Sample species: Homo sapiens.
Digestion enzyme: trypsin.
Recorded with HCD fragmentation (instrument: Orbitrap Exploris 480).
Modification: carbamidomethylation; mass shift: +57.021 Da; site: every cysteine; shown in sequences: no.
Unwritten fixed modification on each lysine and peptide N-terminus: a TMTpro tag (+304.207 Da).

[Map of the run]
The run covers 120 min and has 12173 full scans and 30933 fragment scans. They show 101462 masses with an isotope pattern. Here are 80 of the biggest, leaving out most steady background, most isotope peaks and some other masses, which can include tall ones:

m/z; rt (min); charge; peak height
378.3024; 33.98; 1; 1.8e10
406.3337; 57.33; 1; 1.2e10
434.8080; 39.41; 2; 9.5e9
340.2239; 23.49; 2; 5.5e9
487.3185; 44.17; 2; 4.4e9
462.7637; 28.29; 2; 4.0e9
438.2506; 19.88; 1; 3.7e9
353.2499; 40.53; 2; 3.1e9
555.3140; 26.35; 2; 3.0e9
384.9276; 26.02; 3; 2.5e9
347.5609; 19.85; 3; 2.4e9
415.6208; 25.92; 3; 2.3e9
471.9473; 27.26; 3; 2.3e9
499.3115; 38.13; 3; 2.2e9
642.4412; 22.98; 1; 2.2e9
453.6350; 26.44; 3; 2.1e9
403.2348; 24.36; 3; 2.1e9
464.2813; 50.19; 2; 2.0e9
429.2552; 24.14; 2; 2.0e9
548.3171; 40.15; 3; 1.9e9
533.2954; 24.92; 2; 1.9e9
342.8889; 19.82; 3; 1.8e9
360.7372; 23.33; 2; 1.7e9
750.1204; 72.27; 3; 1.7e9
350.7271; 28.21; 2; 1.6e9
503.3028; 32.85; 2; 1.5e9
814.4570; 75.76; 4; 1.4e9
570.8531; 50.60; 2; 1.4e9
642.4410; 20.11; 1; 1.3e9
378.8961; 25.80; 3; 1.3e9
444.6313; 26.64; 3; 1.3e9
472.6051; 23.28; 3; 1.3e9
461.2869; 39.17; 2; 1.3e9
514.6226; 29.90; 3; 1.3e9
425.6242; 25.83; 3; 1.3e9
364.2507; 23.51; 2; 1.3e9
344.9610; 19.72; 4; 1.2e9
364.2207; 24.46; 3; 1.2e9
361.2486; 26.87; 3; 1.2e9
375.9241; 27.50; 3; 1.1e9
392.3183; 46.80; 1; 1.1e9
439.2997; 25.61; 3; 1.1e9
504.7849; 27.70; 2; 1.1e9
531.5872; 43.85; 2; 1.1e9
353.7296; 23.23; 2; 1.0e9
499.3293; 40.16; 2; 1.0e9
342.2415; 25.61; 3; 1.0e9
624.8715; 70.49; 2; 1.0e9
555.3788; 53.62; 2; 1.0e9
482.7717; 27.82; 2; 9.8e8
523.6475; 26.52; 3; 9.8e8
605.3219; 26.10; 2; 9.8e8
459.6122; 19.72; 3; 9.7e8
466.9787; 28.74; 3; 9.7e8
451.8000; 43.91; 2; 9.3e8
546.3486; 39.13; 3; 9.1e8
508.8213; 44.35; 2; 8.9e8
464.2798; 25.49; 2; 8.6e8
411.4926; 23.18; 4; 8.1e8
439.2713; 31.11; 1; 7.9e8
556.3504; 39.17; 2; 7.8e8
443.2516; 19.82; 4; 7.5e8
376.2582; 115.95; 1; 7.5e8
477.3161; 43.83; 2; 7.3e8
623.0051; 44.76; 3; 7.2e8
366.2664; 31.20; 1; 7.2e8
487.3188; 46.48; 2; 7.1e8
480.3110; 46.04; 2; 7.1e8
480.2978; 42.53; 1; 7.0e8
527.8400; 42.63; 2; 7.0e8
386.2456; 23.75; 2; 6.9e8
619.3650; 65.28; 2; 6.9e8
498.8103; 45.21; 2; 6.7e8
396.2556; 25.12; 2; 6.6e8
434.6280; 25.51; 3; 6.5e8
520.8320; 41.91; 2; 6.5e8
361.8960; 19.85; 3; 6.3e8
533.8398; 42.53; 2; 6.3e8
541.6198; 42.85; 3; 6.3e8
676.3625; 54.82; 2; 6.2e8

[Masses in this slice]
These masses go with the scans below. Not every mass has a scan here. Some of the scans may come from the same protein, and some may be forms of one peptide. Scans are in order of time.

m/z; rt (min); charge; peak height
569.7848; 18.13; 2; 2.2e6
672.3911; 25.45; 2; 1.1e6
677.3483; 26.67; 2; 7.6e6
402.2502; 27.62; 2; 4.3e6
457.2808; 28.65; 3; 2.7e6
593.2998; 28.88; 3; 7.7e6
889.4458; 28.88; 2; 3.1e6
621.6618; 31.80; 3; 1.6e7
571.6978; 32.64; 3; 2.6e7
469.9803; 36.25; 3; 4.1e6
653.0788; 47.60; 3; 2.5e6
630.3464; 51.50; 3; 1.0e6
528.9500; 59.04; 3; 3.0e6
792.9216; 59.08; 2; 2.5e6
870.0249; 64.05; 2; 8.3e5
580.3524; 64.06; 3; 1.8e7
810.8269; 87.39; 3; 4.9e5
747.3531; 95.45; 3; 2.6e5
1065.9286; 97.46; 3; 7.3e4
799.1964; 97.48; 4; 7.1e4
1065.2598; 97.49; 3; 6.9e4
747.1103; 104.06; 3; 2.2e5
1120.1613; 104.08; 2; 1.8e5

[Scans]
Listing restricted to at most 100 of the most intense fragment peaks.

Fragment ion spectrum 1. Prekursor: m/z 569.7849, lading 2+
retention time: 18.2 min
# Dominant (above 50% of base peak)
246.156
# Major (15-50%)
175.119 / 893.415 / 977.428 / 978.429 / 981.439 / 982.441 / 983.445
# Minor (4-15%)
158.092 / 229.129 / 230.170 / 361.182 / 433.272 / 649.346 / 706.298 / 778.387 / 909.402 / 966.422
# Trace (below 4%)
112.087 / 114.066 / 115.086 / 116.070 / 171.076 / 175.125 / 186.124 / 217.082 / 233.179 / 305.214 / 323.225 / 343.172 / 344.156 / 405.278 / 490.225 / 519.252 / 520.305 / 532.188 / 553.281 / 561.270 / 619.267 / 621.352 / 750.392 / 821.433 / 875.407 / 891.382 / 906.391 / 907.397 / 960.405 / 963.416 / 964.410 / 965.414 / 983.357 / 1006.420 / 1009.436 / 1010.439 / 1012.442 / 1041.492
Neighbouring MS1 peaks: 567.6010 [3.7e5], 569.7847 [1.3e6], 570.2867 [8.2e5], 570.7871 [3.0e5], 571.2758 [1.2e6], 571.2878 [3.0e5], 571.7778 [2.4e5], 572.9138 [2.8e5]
Shortlist:
1. QSEEDAR: 99%
Protein: NEDD8 ultimate buster 1 (NUB1, Q9Y5A7)
Ions assigned: 175.119 (y1) | 246.156 (y2) | 361.182 (y3) | 490.225 (y4) | 619.267 (y5) | 706.298 (y6) | 433.272 (b1) | 520.305 (b2) | 649.346 (b3) | 778.387 (b4) | 893.415 (b5) | 158.092 (y1-NH3) | 229.129 (y2-NH3) | 343.172 (y3-H2O) | 344.156 (y3-NH3) | 875.407 (b5-H2O) | 405.278 (a1) | 621.352 (a3) | 750.392 (a4) | 561.270 (prec-NH3++) | 217.082 (int SE) | 112.087 (Imm-R-NH3) | 305.214 (tag ion)

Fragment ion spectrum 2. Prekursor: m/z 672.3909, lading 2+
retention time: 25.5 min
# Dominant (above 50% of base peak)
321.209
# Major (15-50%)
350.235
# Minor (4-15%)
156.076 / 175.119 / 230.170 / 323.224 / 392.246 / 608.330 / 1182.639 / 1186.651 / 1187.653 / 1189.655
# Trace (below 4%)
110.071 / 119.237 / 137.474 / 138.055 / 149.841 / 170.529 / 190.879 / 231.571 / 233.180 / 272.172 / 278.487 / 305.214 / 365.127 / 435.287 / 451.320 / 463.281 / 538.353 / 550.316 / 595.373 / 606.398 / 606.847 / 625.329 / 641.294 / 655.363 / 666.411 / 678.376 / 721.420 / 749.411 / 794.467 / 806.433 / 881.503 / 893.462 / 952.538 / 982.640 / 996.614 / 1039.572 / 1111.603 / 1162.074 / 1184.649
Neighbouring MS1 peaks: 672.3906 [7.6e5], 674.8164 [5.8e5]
Shortlist:
1. SASQAGSK: 90%
Protein: Centromere protein V (CENPV, Q7Z7K6)
Ions assigned: 451.320 (y1) | 538.353 (y2) | 595.373 (y3) | 666.411 (y4) | 794.467 (y5) | 881.503 (y6) | 952.538 (y7) | 392.246 (b1) | 463.281 (b2) | 550.316 (b3) | 678.376 (b4) | 749.411 (b5) | 806.433 (b6) | 893.462 (b7) | 435.287 (a2) | 721.420 (a5) | 305.214 (tag ion)

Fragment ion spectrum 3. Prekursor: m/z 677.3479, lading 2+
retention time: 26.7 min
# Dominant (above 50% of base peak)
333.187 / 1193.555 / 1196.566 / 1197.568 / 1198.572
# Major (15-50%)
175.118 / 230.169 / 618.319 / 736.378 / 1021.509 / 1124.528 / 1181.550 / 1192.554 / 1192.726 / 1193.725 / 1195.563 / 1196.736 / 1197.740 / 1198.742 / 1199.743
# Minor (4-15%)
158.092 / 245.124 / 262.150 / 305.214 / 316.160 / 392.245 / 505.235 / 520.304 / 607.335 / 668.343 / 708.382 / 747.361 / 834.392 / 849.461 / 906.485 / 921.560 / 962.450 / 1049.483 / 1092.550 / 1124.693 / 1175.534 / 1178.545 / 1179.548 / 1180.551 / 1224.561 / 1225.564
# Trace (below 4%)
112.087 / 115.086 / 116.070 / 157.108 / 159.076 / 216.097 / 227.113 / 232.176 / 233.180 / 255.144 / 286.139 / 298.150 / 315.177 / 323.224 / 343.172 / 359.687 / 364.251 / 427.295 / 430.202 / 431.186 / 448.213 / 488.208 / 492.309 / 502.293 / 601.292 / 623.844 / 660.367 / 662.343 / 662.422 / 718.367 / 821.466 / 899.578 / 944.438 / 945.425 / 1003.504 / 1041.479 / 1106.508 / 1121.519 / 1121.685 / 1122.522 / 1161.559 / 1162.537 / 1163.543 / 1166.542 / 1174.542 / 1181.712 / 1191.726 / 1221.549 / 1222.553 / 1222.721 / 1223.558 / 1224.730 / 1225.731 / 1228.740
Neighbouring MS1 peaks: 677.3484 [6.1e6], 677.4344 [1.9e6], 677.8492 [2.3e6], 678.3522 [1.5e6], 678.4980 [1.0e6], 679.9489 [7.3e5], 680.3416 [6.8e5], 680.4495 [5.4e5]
Shortlist:
1. RCDIGDASR: 99%
Protein: Terminal uridylyltransferase 4 (TUT4, Q5TAX3)
Ions assigned: 175.118 (y1) | 262.150 (y2) | 333.187 (y3) | 448.213 (y4) | 505.235 (y5) | 618.319 (y6) | 736.378 (b3) | 849.461 (b4) | 1021.509 (b6) | 1092.550 (b7) | 157.108 (y1-H2O) | 158.092 (y1-NH3) | 245.124 (y2-NH3) | 315.177 (y3-H2O) | 316.160 (y3-NH3) | 430.202 (y4-H2O) | 431.186 (y4-NH3) | 216.097 (y4-NH3++) | 488.208 (y5-NH3) | 601.292 (y6-NH3) | 718.367 (b3-H2O) | 1161.559 (b8-H2O) | 1162.537 (b8-NH3) | 708.382 (a3) | 668.343 (prec-H2O++) | 286.139 (int DIG) | 112.087 (Imm-R-NH3) | 305.214 (tag ion)

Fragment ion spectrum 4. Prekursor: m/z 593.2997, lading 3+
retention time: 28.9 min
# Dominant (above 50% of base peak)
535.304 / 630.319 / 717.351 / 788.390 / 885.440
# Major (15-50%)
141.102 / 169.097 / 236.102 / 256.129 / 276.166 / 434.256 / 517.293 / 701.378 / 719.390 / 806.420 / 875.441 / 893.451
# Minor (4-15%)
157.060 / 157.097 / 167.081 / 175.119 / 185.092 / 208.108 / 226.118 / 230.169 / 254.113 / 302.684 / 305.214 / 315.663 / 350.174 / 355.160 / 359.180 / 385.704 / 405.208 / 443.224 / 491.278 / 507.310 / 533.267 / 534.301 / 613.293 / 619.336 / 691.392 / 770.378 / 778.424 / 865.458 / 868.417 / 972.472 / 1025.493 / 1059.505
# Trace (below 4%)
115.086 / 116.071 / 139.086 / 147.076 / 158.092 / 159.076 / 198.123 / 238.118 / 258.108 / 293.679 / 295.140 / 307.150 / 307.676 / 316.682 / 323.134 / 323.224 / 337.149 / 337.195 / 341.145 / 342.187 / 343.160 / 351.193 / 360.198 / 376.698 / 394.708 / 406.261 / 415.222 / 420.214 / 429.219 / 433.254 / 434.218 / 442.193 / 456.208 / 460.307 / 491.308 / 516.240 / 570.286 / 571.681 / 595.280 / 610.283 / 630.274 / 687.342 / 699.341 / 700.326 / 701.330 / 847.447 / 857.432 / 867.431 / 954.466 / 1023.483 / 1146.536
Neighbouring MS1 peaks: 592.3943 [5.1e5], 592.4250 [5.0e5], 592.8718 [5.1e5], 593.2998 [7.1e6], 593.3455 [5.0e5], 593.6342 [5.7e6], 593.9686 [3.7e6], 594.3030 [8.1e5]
Shortlist:
1. ETPSSSPASPQETR: 99%
Protein: Sorbin and SH3 domain-containing protein 1 (SORBS1, Q9BX66)
Ions assigned: 175.119 (y1) | 276.166 (y2) | 405.208 (y3) | 533.267 (y4) | 630.319 (y5) | 315.663 (y5++) | 717.351 (y6) | 359.180 (y6++) | 788.390 (y7) | 885.440 (y8) | 443.224 (y8++) | 972.472 (y9) | 1059.505 (y10) | 1146.536 (y11) | 434.256 (b1) | 535.304 (b2) | 719.390 (b4) | 806.420 (b5) | 893.451 (b6) | 158.092 (y1-NH3) | 516.240 (y4-NH3) | 613.293 (y5-NH3) | 307.150 (y5-NH3++) | 699.341 (y6-H2O) | 700.326 (y6-NH3) | 350.174 (y6-H2O++) | 770.378 (y7-H2O) | 867.431 (y8-H2O) | 868.417 (y8-NH3) | 434.218 (y8-H2O++) | 954.466 (y9-H2O) | 517.293 (b2-H2O) | 701.378 (b4-H2O) | 875.441 (b6-H2O) | 406.261 (a1) | 507.310 (a2) | 691.392 (a4) | 778.424 (a5) | 865.458 (a6) | 141.102 (int PA-CO) | 157.097 (int PS-CO) | 159.076 (int AS) | 167.081 (int PS-H2O) | 169.097 (int PA) | 185.092 (int PS) | 198.123 (int PQ-CO) | 226.118 (int PQ) | 238.118 (int SPA-H2O) | 256.129 (int SPA) | 258.108 (int QE) | 337.149 (int PQE-H2O) | 343.160 (int SSPA) | 355.160 (int PQE) | 442.193 (int SPQE) | 456.208 (int PQET) | 610.283 (int PASPQE) | 305.214 (tag ion)

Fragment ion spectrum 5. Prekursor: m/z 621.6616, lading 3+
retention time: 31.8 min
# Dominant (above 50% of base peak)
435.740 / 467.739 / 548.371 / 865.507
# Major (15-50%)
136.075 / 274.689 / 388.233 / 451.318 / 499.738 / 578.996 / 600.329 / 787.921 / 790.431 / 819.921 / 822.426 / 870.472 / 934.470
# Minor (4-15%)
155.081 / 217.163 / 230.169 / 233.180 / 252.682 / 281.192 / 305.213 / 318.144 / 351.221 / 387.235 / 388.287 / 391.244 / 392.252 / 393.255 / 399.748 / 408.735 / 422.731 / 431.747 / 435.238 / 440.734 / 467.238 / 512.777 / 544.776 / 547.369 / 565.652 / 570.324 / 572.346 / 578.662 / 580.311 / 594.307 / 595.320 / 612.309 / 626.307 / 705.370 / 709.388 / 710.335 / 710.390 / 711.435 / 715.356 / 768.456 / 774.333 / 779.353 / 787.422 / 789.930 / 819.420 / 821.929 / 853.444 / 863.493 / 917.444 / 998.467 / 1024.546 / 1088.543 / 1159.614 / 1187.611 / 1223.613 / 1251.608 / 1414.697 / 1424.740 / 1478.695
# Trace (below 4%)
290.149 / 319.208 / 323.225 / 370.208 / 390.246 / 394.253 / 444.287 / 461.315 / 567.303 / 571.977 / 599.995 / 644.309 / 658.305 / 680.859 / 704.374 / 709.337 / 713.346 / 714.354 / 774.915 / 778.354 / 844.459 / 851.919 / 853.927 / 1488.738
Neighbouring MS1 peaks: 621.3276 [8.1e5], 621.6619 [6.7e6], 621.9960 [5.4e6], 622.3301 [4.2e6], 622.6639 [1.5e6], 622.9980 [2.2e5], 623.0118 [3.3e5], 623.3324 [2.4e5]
Shortlist:
1. RQM(ox)M(ox)DPGYPK: 99%
Protein: Macrophage metalloelastase (MMP12, P39900)
Ions assigned: 451.318 (y1) | 548.371 (y2) | 274.689 (y2++) | 711.435 (y3) | 768.456 (y4) | 865.507 (y5) | 461.315 (b1) | 998.467 (b5) | 499.738 (b5++) | 658.305 (b8++) | 572.346 (b2-NH3) | 934.470 (b5-CH4SO) | 1088.543 (b7-CH4SO) | 1251.608 (b8-CH4SO) | 600.329 (prec-CH4SO+++) | 318.144 (int PGY) | 136.075 (Imm-Y) | 305.213 (tag ion)

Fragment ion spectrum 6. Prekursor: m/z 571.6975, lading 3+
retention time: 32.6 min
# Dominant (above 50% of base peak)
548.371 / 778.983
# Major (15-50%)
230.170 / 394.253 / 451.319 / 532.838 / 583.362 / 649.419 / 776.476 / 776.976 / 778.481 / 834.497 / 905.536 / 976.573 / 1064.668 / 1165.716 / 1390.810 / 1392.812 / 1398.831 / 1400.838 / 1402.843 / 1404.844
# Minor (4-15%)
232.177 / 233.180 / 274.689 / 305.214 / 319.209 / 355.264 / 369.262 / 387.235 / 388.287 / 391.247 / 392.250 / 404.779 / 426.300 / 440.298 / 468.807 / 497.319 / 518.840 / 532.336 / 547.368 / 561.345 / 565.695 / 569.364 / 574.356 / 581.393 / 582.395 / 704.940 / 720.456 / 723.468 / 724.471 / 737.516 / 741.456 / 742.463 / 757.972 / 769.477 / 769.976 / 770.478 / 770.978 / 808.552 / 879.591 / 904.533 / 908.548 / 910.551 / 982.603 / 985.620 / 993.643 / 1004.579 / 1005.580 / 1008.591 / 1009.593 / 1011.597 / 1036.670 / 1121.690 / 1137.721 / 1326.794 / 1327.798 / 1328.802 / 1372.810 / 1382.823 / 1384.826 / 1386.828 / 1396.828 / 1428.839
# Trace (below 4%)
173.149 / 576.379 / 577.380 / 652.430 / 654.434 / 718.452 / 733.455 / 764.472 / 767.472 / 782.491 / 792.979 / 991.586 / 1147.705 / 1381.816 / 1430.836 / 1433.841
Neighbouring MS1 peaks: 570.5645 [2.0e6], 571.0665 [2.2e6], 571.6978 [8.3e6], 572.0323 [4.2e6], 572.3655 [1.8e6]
Shortlist:
1. KAAGGATPK: 99%
Protein: Histone H1.2 (H1-2, P16403)
Ions assigned: 451.319 (y1) | 548.371 (y2) | 274.689 (y2++) | 649.419 (y3) | 720.456 (y4) | 834.497 (y6) | 905.536 (y7) | 976.573 (y8) | 737.516 (b1) | 369.262 (b1++) | 808.552 (b2) | 404.779 (b2++) | 879.591 (b3) | 440.298 (b3++) | 468.807 (b4++) | 497.319 (b5++) | 1064.668 (b6) | 532.838 (b6++) | 1165.716 (b7) | 583.362 (b7++) | 1147.705 (b7-H2O) | 574.356 (b7-H2O++) | 1036.670 (a6) | 1137.721 (a7) | 565.695 (prec-H2O+++) | 305.214 (tag ion)

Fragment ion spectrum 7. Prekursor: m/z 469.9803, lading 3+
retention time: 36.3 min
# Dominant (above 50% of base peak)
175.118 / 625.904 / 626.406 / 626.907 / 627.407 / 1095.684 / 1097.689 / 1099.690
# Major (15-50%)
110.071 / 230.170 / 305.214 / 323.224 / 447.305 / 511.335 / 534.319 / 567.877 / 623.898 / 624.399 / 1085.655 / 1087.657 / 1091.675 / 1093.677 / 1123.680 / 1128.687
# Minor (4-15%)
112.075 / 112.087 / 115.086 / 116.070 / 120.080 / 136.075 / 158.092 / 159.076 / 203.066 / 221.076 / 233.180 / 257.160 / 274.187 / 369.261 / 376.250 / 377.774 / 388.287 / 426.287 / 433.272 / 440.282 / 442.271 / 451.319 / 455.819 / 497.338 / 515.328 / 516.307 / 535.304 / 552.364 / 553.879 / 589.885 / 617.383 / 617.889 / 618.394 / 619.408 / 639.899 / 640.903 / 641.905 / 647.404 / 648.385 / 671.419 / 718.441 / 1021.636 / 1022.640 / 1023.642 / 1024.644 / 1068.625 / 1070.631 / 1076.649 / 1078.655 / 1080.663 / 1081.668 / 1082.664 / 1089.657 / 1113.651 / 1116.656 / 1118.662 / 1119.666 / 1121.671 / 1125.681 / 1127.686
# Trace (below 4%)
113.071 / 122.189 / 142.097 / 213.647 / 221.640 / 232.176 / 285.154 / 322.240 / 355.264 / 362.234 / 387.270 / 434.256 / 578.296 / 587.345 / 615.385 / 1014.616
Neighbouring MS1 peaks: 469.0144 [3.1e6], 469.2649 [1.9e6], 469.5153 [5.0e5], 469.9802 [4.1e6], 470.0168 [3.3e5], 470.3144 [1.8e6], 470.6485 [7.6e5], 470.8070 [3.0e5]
Shortlist:
1. KGVQIVR: 90%
Protein: Histone-lysine N-methyltransferase 2A (KMT2A, Q03164)
Ions assigned: 175.118 (y1) | 274.187 (y2) | 387.270 (y3) | 515.328 (y4) | 671.419 (y6) | 369.261 (b1++) | 447.305 (b3++) | 511.335 (b4++) | 567.877 (b5++) | 158.092 (y1-NH3) | 257.160 (y2-NH3) | 112.087 (Imm-R-NH3) | 305.214 (tag ion)

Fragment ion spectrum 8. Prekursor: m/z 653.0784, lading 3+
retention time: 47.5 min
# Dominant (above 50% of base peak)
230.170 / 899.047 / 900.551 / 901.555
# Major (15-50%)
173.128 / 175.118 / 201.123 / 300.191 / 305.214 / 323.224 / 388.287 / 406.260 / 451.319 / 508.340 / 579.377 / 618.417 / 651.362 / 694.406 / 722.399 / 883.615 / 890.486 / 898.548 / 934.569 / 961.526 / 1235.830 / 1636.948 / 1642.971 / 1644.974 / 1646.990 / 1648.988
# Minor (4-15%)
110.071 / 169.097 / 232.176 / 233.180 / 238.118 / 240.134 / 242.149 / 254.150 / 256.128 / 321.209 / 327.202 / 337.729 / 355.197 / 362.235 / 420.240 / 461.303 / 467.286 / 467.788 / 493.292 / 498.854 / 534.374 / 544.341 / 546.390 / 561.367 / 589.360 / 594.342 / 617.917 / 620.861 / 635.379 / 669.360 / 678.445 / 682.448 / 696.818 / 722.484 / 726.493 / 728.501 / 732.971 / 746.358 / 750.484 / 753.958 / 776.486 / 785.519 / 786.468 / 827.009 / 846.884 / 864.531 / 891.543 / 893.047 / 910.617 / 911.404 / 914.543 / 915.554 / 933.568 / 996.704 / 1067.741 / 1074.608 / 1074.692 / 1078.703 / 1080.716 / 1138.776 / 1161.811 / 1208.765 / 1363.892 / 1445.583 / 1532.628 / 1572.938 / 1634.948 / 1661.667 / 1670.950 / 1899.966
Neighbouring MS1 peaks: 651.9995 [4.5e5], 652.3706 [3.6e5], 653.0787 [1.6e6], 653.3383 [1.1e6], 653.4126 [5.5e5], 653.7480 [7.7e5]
Shortlist:
1. TSTGAPAAIKK: 99%
Protein: Macrophage-capping protein (CAPG, P40121)
Ions assigned: 451.319 (y1) | 883.615 (y2) | 996.704 (y3) | 498.854 (y3++) | 1067.741 (y4) | 534.374 (y4++) | 1138.776 (y5) | 1235.830 (y6) | 618.417 (y6++) | 1363.892 (y8) | 682.448 (y8++) | 732.971 (y9++) | 776.486 (y10++) | 406.260 (b1) | 493.292 (b2) | 594.342 (b3) | 651.362 (b4) | 722.399 (b5) | 890.486 (b7) | 961.526 (b8) | 1074.608 (b9) | 753.958 (b10++) | 694.406 (a5) | 240.134 (int APA) | 785.519 (int PAAIK) | 305.214 (tag ion)

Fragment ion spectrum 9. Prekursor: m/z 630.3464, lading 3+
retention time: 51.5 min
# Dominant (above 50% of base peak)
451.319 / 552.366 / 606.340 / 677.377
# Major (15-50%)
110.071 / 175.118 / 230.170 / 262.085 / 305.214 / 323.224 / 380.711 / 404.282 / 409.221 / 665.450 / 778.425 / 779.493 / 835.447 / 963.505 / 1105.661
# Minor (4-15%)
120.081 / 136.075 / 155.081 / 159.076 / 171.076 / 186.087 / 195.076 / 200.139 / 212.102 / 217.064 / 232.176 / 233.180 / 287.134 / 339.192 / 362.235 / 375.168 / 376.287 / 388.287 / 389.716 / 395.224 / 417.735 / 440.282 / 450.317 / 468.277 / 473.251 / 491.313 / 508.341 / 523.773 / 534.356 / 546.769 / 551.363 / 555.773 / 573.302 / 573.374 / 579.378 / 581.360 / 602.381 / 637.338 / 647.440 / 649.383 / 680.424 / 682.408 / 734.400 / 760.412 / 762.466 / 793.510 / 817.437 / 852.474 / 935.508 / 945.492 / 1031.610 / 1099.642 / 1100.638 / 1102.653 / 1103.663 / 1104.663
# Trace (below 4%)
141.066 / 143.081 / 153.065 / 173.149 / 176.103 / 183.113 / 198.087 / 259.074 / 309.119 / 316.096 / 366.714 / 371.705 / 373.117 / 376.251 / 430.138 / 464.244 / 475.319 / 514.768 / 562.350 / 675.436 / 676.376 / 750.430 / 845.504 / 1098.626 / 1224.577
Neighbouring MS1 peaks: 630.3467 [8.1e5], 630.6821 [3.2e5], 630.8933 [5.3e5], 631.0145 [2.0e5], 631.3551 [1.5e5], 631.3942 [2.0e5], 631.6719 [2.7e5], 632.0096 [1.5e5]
Shortlist:
1. VSDATGQM(ox)NLTK: 99%
Protein: Macrophage-capping protein (CAPG, P40121)
Ions assigned: 451.319 (y1) | 552.366 (y2) | 665.450 (y3) | 779.493 (y4) | 404.282 (b1) | 491.313 (b2) | 606.340 (b3) | 677.377 (b4) | 778.425 (b5) | 835.447 (b6) | 963.505 (b7) | 1224.577 (b9) | 534.356 (y2-H2O) | 647.440 (y3-H2O) | 762.466 (y4-NH3) | 760.412 (b5-H2O) | 817.437 (b6-H2O) | 945.492 (b7-H2O) | 376.287 (a1) | 649.383 (a4) | 750.430 (a5) | 935.508 (a7) | 141.066 (int TG-H2O) | 159.076 (int TG) | 186.087 (int GQ) | 262.085 (int M(ox)N) | 287.134 (int TGQ) | 375.168 (int M(ox)NL) | 305.214 (tag ion)

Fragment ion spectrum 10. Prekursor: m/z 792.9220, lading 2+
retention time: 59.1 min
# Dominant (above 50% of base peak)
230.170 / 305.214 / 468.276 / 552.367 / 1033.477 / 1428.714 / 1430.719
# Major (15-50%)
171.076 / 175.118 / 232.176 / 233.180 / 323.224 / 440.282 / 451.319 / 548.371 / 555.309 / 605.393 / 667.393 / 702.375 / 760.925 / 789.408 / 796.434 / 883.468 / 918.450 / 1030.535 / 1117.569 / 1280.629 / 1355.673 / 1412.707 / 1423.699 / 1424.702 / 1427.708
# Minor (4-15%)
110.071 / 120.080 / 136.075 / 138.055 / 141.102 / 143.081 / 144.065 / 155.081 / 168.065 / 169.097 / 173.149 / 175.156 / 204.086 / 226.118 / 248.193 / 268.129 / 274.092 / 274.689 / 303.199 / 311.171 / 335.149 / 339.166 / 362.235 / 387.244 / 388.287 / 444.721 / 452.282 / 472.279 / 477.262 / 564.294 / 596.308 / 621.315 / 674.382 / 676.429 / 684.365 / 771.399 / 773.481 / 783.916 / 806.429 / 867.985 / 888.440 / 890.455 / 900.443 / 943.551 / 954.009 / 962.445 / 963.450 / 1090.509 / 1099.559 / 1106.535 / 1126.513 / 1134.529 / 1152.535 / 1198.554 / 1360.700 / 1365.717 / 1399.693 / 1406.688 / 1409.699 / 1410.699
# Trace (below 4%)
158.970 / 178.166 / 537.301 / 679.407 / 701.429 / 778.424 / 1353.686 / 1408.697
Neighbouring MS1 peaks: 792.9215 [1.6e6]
Shortlist:
1. YSFSEDTK: 99%
Protein: Sorbin and SH3 domain-containing protein 1 (SORBS1, Q9BX66)
Ions assigned: 451.319 (y1) | 552.367 (y2) | 667.393 (y3) | 796.434 (y4) | 883.468 (y5) | 1030.535 (y6) | 1117.569 (y7) | 468.276 (b1) | 555.309 (b2) | 702.375 (b3) | 789.408 (b4) | 918.450 (b5) | 1033.477 (b6) | 1134.529 (b7) | 778.424 (y4-H2O) | 1099.559 (y7-H2O) | 537.301 (b2-H2O) | 684.365 (b3-H2O) | 771.399 (b4-H2O) | 900.443 (b5-H2O) | 440.282 (a1) | 674.382 (a3) | 890.455 (a5) | 1106.535 (a7) | 783.916 (prec-H2O++) | 120.080 (Imm-F) | 136.075 (Imm-Y) | 305.214 (tag ion)

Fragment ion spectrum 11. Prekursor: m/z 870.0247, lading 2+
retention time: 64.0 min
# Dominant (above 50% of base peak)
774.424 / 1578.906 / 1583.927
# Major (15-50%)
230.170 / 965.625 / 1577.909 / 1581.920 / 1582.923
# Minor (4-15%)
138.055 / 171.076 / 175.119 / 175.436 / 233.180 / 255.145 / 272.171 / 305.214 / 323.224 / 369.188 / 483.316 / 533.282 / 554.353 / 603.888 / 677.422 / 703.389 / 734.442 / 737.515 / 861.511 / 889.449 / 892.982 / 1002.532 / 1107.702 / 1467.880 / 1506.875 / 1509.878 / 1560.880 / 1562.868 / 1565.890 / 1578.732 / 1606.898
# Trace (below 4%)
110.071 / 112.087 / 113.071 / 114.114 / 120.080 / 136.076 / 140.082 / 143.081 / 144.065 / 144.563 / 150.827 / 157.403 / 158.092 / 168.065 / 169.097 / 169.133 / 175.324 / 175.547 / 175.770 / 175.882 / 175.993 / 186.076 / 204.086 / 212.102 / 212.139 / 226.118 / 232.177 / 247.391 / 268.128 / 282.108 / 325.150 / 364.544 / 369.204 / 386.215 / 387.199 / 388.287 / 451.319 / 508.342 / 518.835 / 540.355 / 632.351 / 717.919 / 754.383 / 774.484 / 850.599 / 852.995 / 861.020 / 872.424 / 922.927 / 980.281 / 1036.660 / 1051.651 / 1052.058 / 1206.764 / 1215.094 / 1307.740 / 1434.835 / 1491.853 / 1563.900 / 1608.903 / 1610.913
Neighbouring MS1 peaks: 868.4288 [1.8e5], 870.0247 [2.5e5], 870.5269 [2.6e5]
Shortlist:
1. KIDAAVFNPR: 99%
Protein: Macrophage metalloelastase (MMP12, P39900)
Ions assigned: 175.119 (y1) | 272.171 (y2) | 386.215 (y3) | 533.282 (y4) | 632.351 (y5) | 703.389 (y6) | 774.424 (y7) | 889.449 (y8) | 1002.532 (y9) | 737.515 (b1) | 850.599 (b2) | 965.625 (b3) | 1036.660 (b4) | 1107.702 (b5) | 554.353 (b5++) | 1206.764 (b6) | 603.888 (b6++) | 677.422 (b7++) | 1467.880 (b8) | 734.442 (b8++) | 158.092 (y1-NH3) | 255.145 (y2-NH3) | 369.188 (y3-NH3) | 872.424 (y8-NH3) | 861.020 (prec-H2O++) | 861.511 (prec-NH3++) | 112.087 (Imm-R-NH3) | 120.080 (Imm-F) | 305.214 (tag ion)

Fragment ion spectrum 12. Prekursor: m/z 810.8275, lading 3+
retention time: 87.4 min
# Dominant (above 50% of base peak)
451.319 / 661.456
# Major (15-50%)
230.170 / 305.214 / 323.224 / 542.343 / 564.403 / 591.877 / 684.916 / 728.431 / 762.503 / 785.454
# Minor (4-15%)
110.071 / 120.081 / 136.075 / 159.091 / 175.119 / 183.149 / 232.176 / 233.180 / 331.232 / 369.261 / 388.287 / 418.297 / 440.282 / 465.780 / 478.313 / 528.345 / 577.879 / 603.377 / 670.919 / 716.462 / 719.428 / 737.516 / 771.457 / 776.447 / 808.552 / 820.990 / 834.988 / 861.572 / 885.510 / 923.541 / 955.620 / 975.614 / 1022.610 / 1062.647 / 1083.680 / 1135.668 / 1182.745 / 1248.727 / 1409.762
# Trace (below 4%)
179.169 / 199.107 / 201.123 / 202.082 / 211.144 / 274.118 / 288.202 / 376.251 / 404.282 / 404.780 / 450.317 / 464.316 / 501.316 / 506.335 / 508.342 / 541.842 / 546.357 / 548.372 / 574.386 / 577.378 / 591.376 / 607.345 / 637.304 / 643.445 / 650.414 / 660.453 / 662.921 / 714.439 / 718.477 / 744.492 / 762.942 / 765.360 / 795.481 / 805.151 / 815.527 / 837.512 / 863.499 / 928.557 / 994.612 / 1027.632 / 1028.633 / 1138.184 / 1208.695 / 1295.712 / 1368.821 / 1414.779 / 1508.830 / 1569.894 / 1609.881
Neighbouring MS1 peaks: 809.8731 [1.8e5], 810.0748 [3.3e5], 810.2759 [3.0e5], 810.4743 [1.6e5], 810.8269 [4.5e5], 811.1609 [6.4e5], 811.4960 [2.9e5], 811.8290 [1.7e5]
Shortlist:
1. KAFQVWSNVTPLK: 99%
Protein: Macrophage metalloelastase (MMP12, P39900)
Ions assigned: 451.319 (y1) | 564.403 (y2) | 661.456 (y3) | 331.232 (y3++) | 762.503 (y4) | 861.572 (y5) | 975.614 (y6) | 1062.647 (y7) | 1248.727 (y8) | 737.516 (b1) | 369.261 (b1++) | 808.552 (b2) | 404.780 (b2++) | 955.620 (b3) | 478.313 (b3++) | 1083.680 (b4) | 542.343 (b4++) | 1182.745 (b5) | 591.877 (b5++) | 1368.821 (b6) | 684.916 (b6++) | 728.431 (b7++) | 1569.894 (b8) | 785.454 (b8++) | 834.988 (b9++) | 885.510 (b10++) | 643.445 (y3-H2O) | 744.492 (y4-H2O) | 719.428 (b7-H2O++) | 776.447 (b8-H2O++) | 805.151 (prec-NH3+++) | 183.149 (int PL-CO) | 199.107 (int TP) | 201.123 (int VT) | 202.082 (int SN) | 211.144 (int PL) | 274.118 (int WS) | 120.081 (Imm-F) | 159.091 (Imm-W) | 305.214 (tag ion)

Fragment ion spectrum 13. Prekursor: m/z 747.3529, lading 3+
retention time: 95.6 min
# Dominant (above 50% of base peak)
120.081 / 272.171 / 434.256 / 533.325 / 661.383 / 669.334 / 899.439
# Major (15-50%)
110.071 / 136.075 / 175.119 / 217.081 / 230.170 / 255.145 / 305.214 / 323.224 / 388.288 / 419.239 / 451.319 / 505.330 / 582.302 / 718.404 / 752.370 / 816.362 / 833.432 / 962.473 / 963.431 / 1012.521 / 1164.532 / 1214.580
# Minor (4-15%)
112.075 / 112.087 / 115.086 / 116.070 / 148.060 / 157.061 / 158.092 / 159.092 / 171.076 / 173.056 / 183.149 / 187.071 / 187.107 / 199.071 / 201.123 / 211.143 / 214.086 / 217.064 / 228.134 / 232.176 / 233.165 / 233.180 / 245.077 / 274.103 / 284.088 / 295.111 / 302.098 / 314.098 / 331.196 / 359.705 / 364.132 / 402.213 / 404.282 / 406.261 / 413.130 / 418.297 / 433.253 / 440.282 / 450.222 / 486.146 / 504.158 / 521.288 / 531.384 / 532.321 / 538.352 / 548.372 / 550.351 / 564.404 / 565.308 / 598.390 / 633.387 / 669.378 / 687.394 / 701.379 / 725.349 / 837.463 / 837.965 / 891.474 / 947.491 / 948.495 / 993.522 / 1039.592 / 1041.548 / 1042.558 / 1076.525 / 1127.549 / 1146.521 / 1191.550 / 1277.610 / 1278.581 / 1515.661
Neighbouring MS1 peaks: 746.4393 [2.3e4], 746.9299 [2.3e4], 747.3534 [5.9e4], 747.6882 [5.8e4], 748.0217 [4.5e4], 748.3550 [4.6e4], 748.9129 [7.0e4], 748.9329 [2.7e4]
Shortlist:
1. EVQGN(deam)ESDLFM(ox)SYFPR: 99%
Protein: Macrophage-capping protein (CAPG, P40121)
Ions assigned: 175.119 (y1) | 272.171 (y2) | 419.239 (y3) | 582.302 (y4) | 669.334 (y5) | 816.362 (y6) | 963.431 (y7) | 1076.525 (y8) | 1191.550 (y9) | 1278.581 (y10) | 434.256 (b1) | 533.325 (b2) | 661.383 (b3) | 718.404 (b4) | 833.432 (b5) | 962.473 (b6) | 1164.532 (b8) | 1277.610 (b9) | 158.092 (y1-NH3) | 255.145 (y2-NH3) | 402.213 (y3-NH3) | 752.370 (y6-CH4SO) | 899.439 (y7-CH4SO) | 1012.521 (y8-CH4SO) | 1127.549 (y9-CH4SO) | 1214.580 (y10-CH4SO) | 701.379 (b4-NH3) | 1146.521 (b8-H2O) | 406.261 (a1) | 505.330 (a2) | 633.387 (a3) | 173.056 (int GN(deam)) | 199.071 (int ES-H2O) | 217.081 (int ES) | 228.134 (int VQ) | 245.077 (int N(deam)E) | 284.088 (int GN(deam)E-H2O) | 295.111 (int FM(ox)) | 302.098 (int GN(deam)E) | 112.087 (Imm-R-NH3) | 120.081 (Imm-F) | 136.075 (Imm-Y) | 305.214 (tag ion)

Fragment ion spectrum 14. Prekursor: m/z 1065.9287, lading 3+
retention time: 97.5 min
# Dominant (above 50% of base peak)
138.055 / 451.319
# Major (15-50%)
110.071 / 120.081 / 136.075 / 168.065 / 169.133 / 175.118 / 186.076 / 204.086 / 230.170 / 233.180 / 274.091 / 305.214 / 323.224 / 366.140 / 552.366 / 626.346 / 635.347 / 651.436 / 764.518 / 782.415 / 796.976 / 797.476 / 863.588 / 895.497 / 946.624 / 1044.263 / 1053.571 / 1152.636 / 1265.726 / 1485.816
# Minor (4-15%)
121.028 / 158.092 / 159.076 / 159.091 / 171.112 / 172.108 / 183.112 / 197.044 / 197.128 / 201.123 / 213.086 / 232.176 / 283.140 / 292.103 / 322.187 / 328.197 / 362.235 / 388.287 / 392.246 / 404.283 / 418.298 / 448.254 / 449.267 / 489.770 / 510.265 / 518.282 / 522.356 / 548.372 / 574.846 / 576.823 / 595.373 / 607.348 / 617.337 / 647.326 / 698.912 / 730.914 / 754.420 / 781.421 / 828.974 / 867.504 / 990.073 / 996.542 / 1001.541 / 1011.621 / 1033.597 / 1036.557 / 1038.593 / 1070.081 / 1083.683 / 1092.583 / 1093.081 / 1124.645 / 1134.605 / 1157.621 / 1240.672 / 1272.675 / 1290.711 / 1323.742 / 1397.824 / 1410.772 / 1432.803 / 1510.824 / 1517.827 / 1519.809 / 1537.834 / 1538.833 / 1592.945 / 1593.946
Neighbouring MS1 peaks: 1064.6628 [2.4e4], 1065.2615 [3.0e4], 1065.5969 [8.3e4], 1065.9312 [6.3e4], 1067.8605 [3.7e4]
Shortlist:
1. GSWFLTGVLGSQPVGGQAHM(ox)VLVTK isolated at M+2: 98%
Protein: Vitamin K-dependent protein Z (PROZ, P22891)
Ions assigned: 451.319 (y1) | 552.366 (y2) | 651.436 (y3) | 764.518 (y4) | 863.588 (y5) | 730.914 (y11++) | 828.974 (y13++) | 362.235 (b1) | 449.267 (b2) | 635.347 (b3) | 782.415 (b4) | 895.497 (b5) | 996.542 (b6) | 1053.571 (b7) | 1152.636 (b8) | 1265.726 (b9) | 1537.834 (b12) | 1092.583 (b19++) | 946.624 (y6-CH4SO) | 1083.683 (y7-CH4SO) | 698.912 (y11-CH4SO++) | 1592.945 (y13-CH4SO) | 796.976 (y13-CH4SO++) | 617.337 (b3-H2O) | 1519.809 (b12-H2O) | 607.348 (a3) | 754.420 (a4) | 867.504 (a5) | 1124.645 (a8) | 510.265 (int PVGGQA) | 110.071 (Imm-H) | 120.081 (Imm-F) | 159.091 (Imm-W) | 305.214 (tag ion) | 797.476 (y13-CH4SO++ isotope) | 1093.081 (b19++ isotope) | 1538.833 (b12 isotope) | 1593.946 (y13-CH4SO isotope)

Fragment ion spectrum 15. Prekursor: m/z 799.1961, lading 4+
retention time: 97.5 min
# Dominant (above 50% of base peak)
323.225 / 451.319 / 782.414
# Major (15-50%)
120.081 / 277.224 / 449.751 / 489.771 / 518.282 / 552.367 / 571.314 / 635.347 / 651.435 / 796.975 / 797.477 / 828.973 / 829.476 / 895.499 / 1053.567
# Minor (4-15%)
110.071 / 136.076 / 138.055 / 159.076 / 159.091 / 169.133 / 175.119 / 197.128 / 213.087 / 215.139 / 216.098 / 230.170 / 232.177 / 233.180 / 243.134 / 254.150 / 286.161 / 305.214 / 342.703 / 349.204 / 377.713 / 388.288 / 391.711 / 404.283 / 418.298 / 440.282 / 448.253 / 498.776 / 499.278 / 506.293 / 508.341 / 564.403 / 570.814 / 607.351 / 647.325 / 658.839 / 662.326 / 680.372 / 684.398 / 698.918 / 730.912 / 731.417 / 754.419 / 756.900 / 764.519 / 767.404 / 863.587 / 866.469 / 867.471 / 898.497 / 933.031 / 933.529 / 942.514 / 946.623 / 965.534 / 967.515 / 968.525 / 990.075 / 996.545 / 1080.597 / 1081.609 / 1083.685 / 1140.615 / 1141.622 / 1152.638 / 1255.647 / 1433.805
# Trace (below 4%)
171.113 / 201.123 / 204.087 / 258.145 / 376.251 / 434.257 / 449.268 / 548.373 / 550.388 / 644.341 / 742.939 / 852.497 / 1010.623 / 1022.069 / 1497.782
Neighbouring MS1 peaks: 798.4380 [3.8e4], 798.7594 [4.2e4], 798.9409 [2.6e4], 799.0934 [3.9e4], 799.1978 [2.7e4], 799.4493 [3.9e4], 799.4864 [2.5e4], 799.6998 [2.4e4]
Shortlist:
1. GSWFLTGVLGSQPVGGQAHM(ox)VLVTK: 99%
Protein: Vitamin K-dependent protein Z (PROZ, P22891)
Ions assigned: 451.319 (y1) | 552.367 (y2) | 651.435 (y3) | 764.519 (y4) | 863.587 (y5) | 1010.623 (y6) | 730.912 (y11++) | 828.973 (y13++) | 449.268 (b2) | 635.347 (b3) | 782.414 (b4) | 895.499 (b5) | 996.545 (b6) | 1053.567 (b7) | 1152.638 (b8) | 946.623 (y6-CH4SO) | 1083.685 (y7-CH4SO) | 698.918 (y11-CH4SO++) | 796.975 (y13-CH4SO++) | 1141.622 (y20-NH3++) | 607.351 (a3) | 754.419 (a4) | 254.150 (int PVG) | 258.145 (int TGV) | 110.071 (Imm-H) | 120.081 (Imm-F) | 159.091 (Imm-W) | 305.214 (tag ion) | 731.417 (y11++ isotope) | 797.477 (y13-CH4SO++ isotope) | 829.476 (y13++ isotope)

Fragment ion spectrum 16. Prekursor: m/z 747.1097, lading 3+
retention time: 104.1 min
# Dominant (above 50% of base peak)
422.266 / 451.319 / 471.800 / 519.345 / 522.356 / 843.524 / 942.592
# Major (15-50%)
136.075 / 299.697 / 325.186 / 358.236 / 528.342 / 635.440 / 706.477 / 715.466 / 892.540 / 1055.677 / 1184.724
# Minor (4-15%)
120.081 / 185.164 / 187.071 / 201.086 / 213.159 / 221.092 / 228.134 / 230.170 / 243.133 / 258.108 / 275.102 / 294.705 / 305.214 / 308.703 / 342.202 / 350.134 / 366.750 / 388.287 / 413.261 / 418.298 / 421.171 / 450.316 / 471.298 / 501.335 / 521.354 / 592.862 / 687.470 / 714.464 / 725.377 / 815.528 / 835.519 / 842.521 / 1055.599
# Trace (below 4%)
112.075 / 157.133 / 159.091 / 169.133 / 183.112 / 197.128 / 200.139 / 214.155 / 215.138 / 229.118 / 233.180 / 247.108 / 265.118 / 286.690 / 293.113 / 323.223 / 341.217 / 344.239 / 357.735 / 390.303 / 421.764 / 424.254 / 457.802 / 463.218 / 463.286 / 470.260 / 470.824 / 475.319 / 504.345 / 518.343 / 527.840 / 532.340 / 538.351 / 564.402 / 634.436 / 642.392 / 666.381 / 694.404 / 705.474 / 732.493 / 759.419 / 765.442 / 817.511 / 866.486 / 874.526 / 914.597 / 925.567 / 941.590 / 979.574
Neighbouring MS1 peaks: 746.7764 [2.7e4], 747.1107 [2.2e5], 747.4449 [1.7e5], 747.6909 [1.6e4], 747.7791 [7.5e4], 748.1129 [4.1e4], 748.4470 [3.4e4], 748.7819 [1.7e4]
Shortlist:
1. LTPVQVLEYGEAIAK: 99%
Protein: Sorbin and SH3 domain-containing protein 1 (SORBS1, Q9BX66)
Ions assigned: 451.319 (y1) | 522.356 (y2) | 635.440 (y3) | 706.477 (y4) | 835.519 (y5) | 892.540 (y6) | 1055.599 (y7) | 418.298 (b1) | 519.345 (b2) | 715.466 (b4) | 843.524 (b5) | 942.592 (b6) | 1055.677 (b7) | 1184.724 (b8) | 504.345 (y2-H2O) | 817.511 (y5-H2O) | 874.526 (y6-H2O) | 501.335 (b2-H2O) | 925.567 (b6-NH3) | 390.303 (a1) | 687.470 (a4) | 815.528 (a5) | 914.597 (a6) | 169.133 (int PV-CO) | 185.164 (int VL-CO) | 187.071 (int GE) | 197.128 (int PV) | 200.139 (int VQ-CO) | 201.086 (int EA) | 213.159 (int VL) | 215.138 (int LE-CO) | 221.092 (int YG) | 228.134 (int VQ) | 243.133 (int LE) | 258.108 (int GEA) | 265.118 (int EY-CO) | 275.102 (int EY-H2O) | 293.113 (int EY) | 325.186 (int PVQ) | 341.217 (int QVL) | 342.202 (int VLE) | 350.134 (int EYG) | 421.171 (int YGEA) | 424.254 (int PVQV) | 463.218 (int LEYG) | 470.260 (int QVLE) | 666.381 (int PVQVLE) | 136.075 (Imm-Y) | 305.214 (tag ion)

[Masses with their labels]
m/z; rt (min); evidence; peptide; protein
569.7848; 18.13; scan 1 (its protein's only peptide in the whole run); QSEEDAR; NUB1 (rests on one peptide)
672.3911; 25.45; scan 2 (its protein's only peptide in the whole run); SASQAGSK; CENPV (rests on one peptide)
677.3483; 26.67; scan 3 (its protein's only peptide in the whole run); RCDIGDASR; TUT4 (rests on one peptide)
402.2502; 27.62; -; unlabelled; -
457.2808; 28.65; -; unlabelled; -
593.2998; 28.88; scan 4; ETPSSSPASPQETR; SORBS1
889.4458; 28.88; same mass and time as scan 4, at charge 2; ETPSSSPASPQETR; SORBS1
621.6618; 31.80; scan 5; RQM(ox)M(ox)DPGYPK; MMP12
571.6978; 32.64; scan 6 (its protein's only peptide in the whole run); KAAGGATPK; H1-2 (rests on one peptide)
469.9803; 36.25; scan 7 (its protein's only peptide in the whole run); KGVQIVR; KMT2A (rests on one peptide)
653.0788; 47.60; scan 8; TSTGAPAAIKK; CAPG
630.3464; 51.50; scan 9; VSDATGQM(ox)NLTK; CAPG
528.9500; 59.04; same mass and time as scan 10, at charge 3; YSFSEDTK; SORBS1
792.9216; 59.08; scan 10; YSFSEDTK; SORBS1
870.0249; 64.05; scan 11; KIDAAVFNPR; MMP12
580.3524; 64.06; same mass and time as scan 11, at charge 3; KIDAAVFNPR; MMP12
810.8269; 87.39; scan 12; KAFQVWSNVTPLK; MMP12
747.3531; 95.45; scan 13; EVQGN(deam)ESDLFM(ox)SYFPR; CAPG
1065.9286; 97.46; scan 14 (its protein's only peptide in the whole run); GSWFLTGVLGSQPVGGQAHM(ox)VLVTK isolated at M+2; PROZ (rests on one peptide)
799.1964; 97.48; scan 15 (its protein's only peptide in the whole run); GSWFLTGVLGSQPVGGQAHM(ox)VLVTK; PROZ (rests on one peptide)
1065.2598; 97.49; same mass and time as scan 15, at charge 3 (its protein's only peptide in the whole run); GSWFLTGVLGSQPVGGQAHM(ox)VLVTK; PROZ (rests on one peptide)
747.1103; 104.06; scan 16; LTPVQVLEYGEAIAK; SORBS1
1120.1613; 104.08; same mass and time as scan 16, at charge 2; LTPVQVLEYGEAIAK; SORBS1

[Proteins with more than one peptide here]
- Scans 4, 10 and 16: 3 peptides of Sorbin and SH3 domain-containing protein 1 (SORBS1, Q9BX66). These scans cover residues 81-94, 464-471 and 861-875 of its 1292 residues.
- Scans 5, 11 and 12: 3 peptides of Macrophage metalloelastase (MMP12, P39900). These scans cover residues 136-148, 379-388 and 407-416 of its 470 residues.
- Scans 8, 9 and 13: 3 peptides of Macrophage-capping protein (CAPG, P40121). These scans cover residues 97-112, 128-138 and 254-265 of its 348 residues.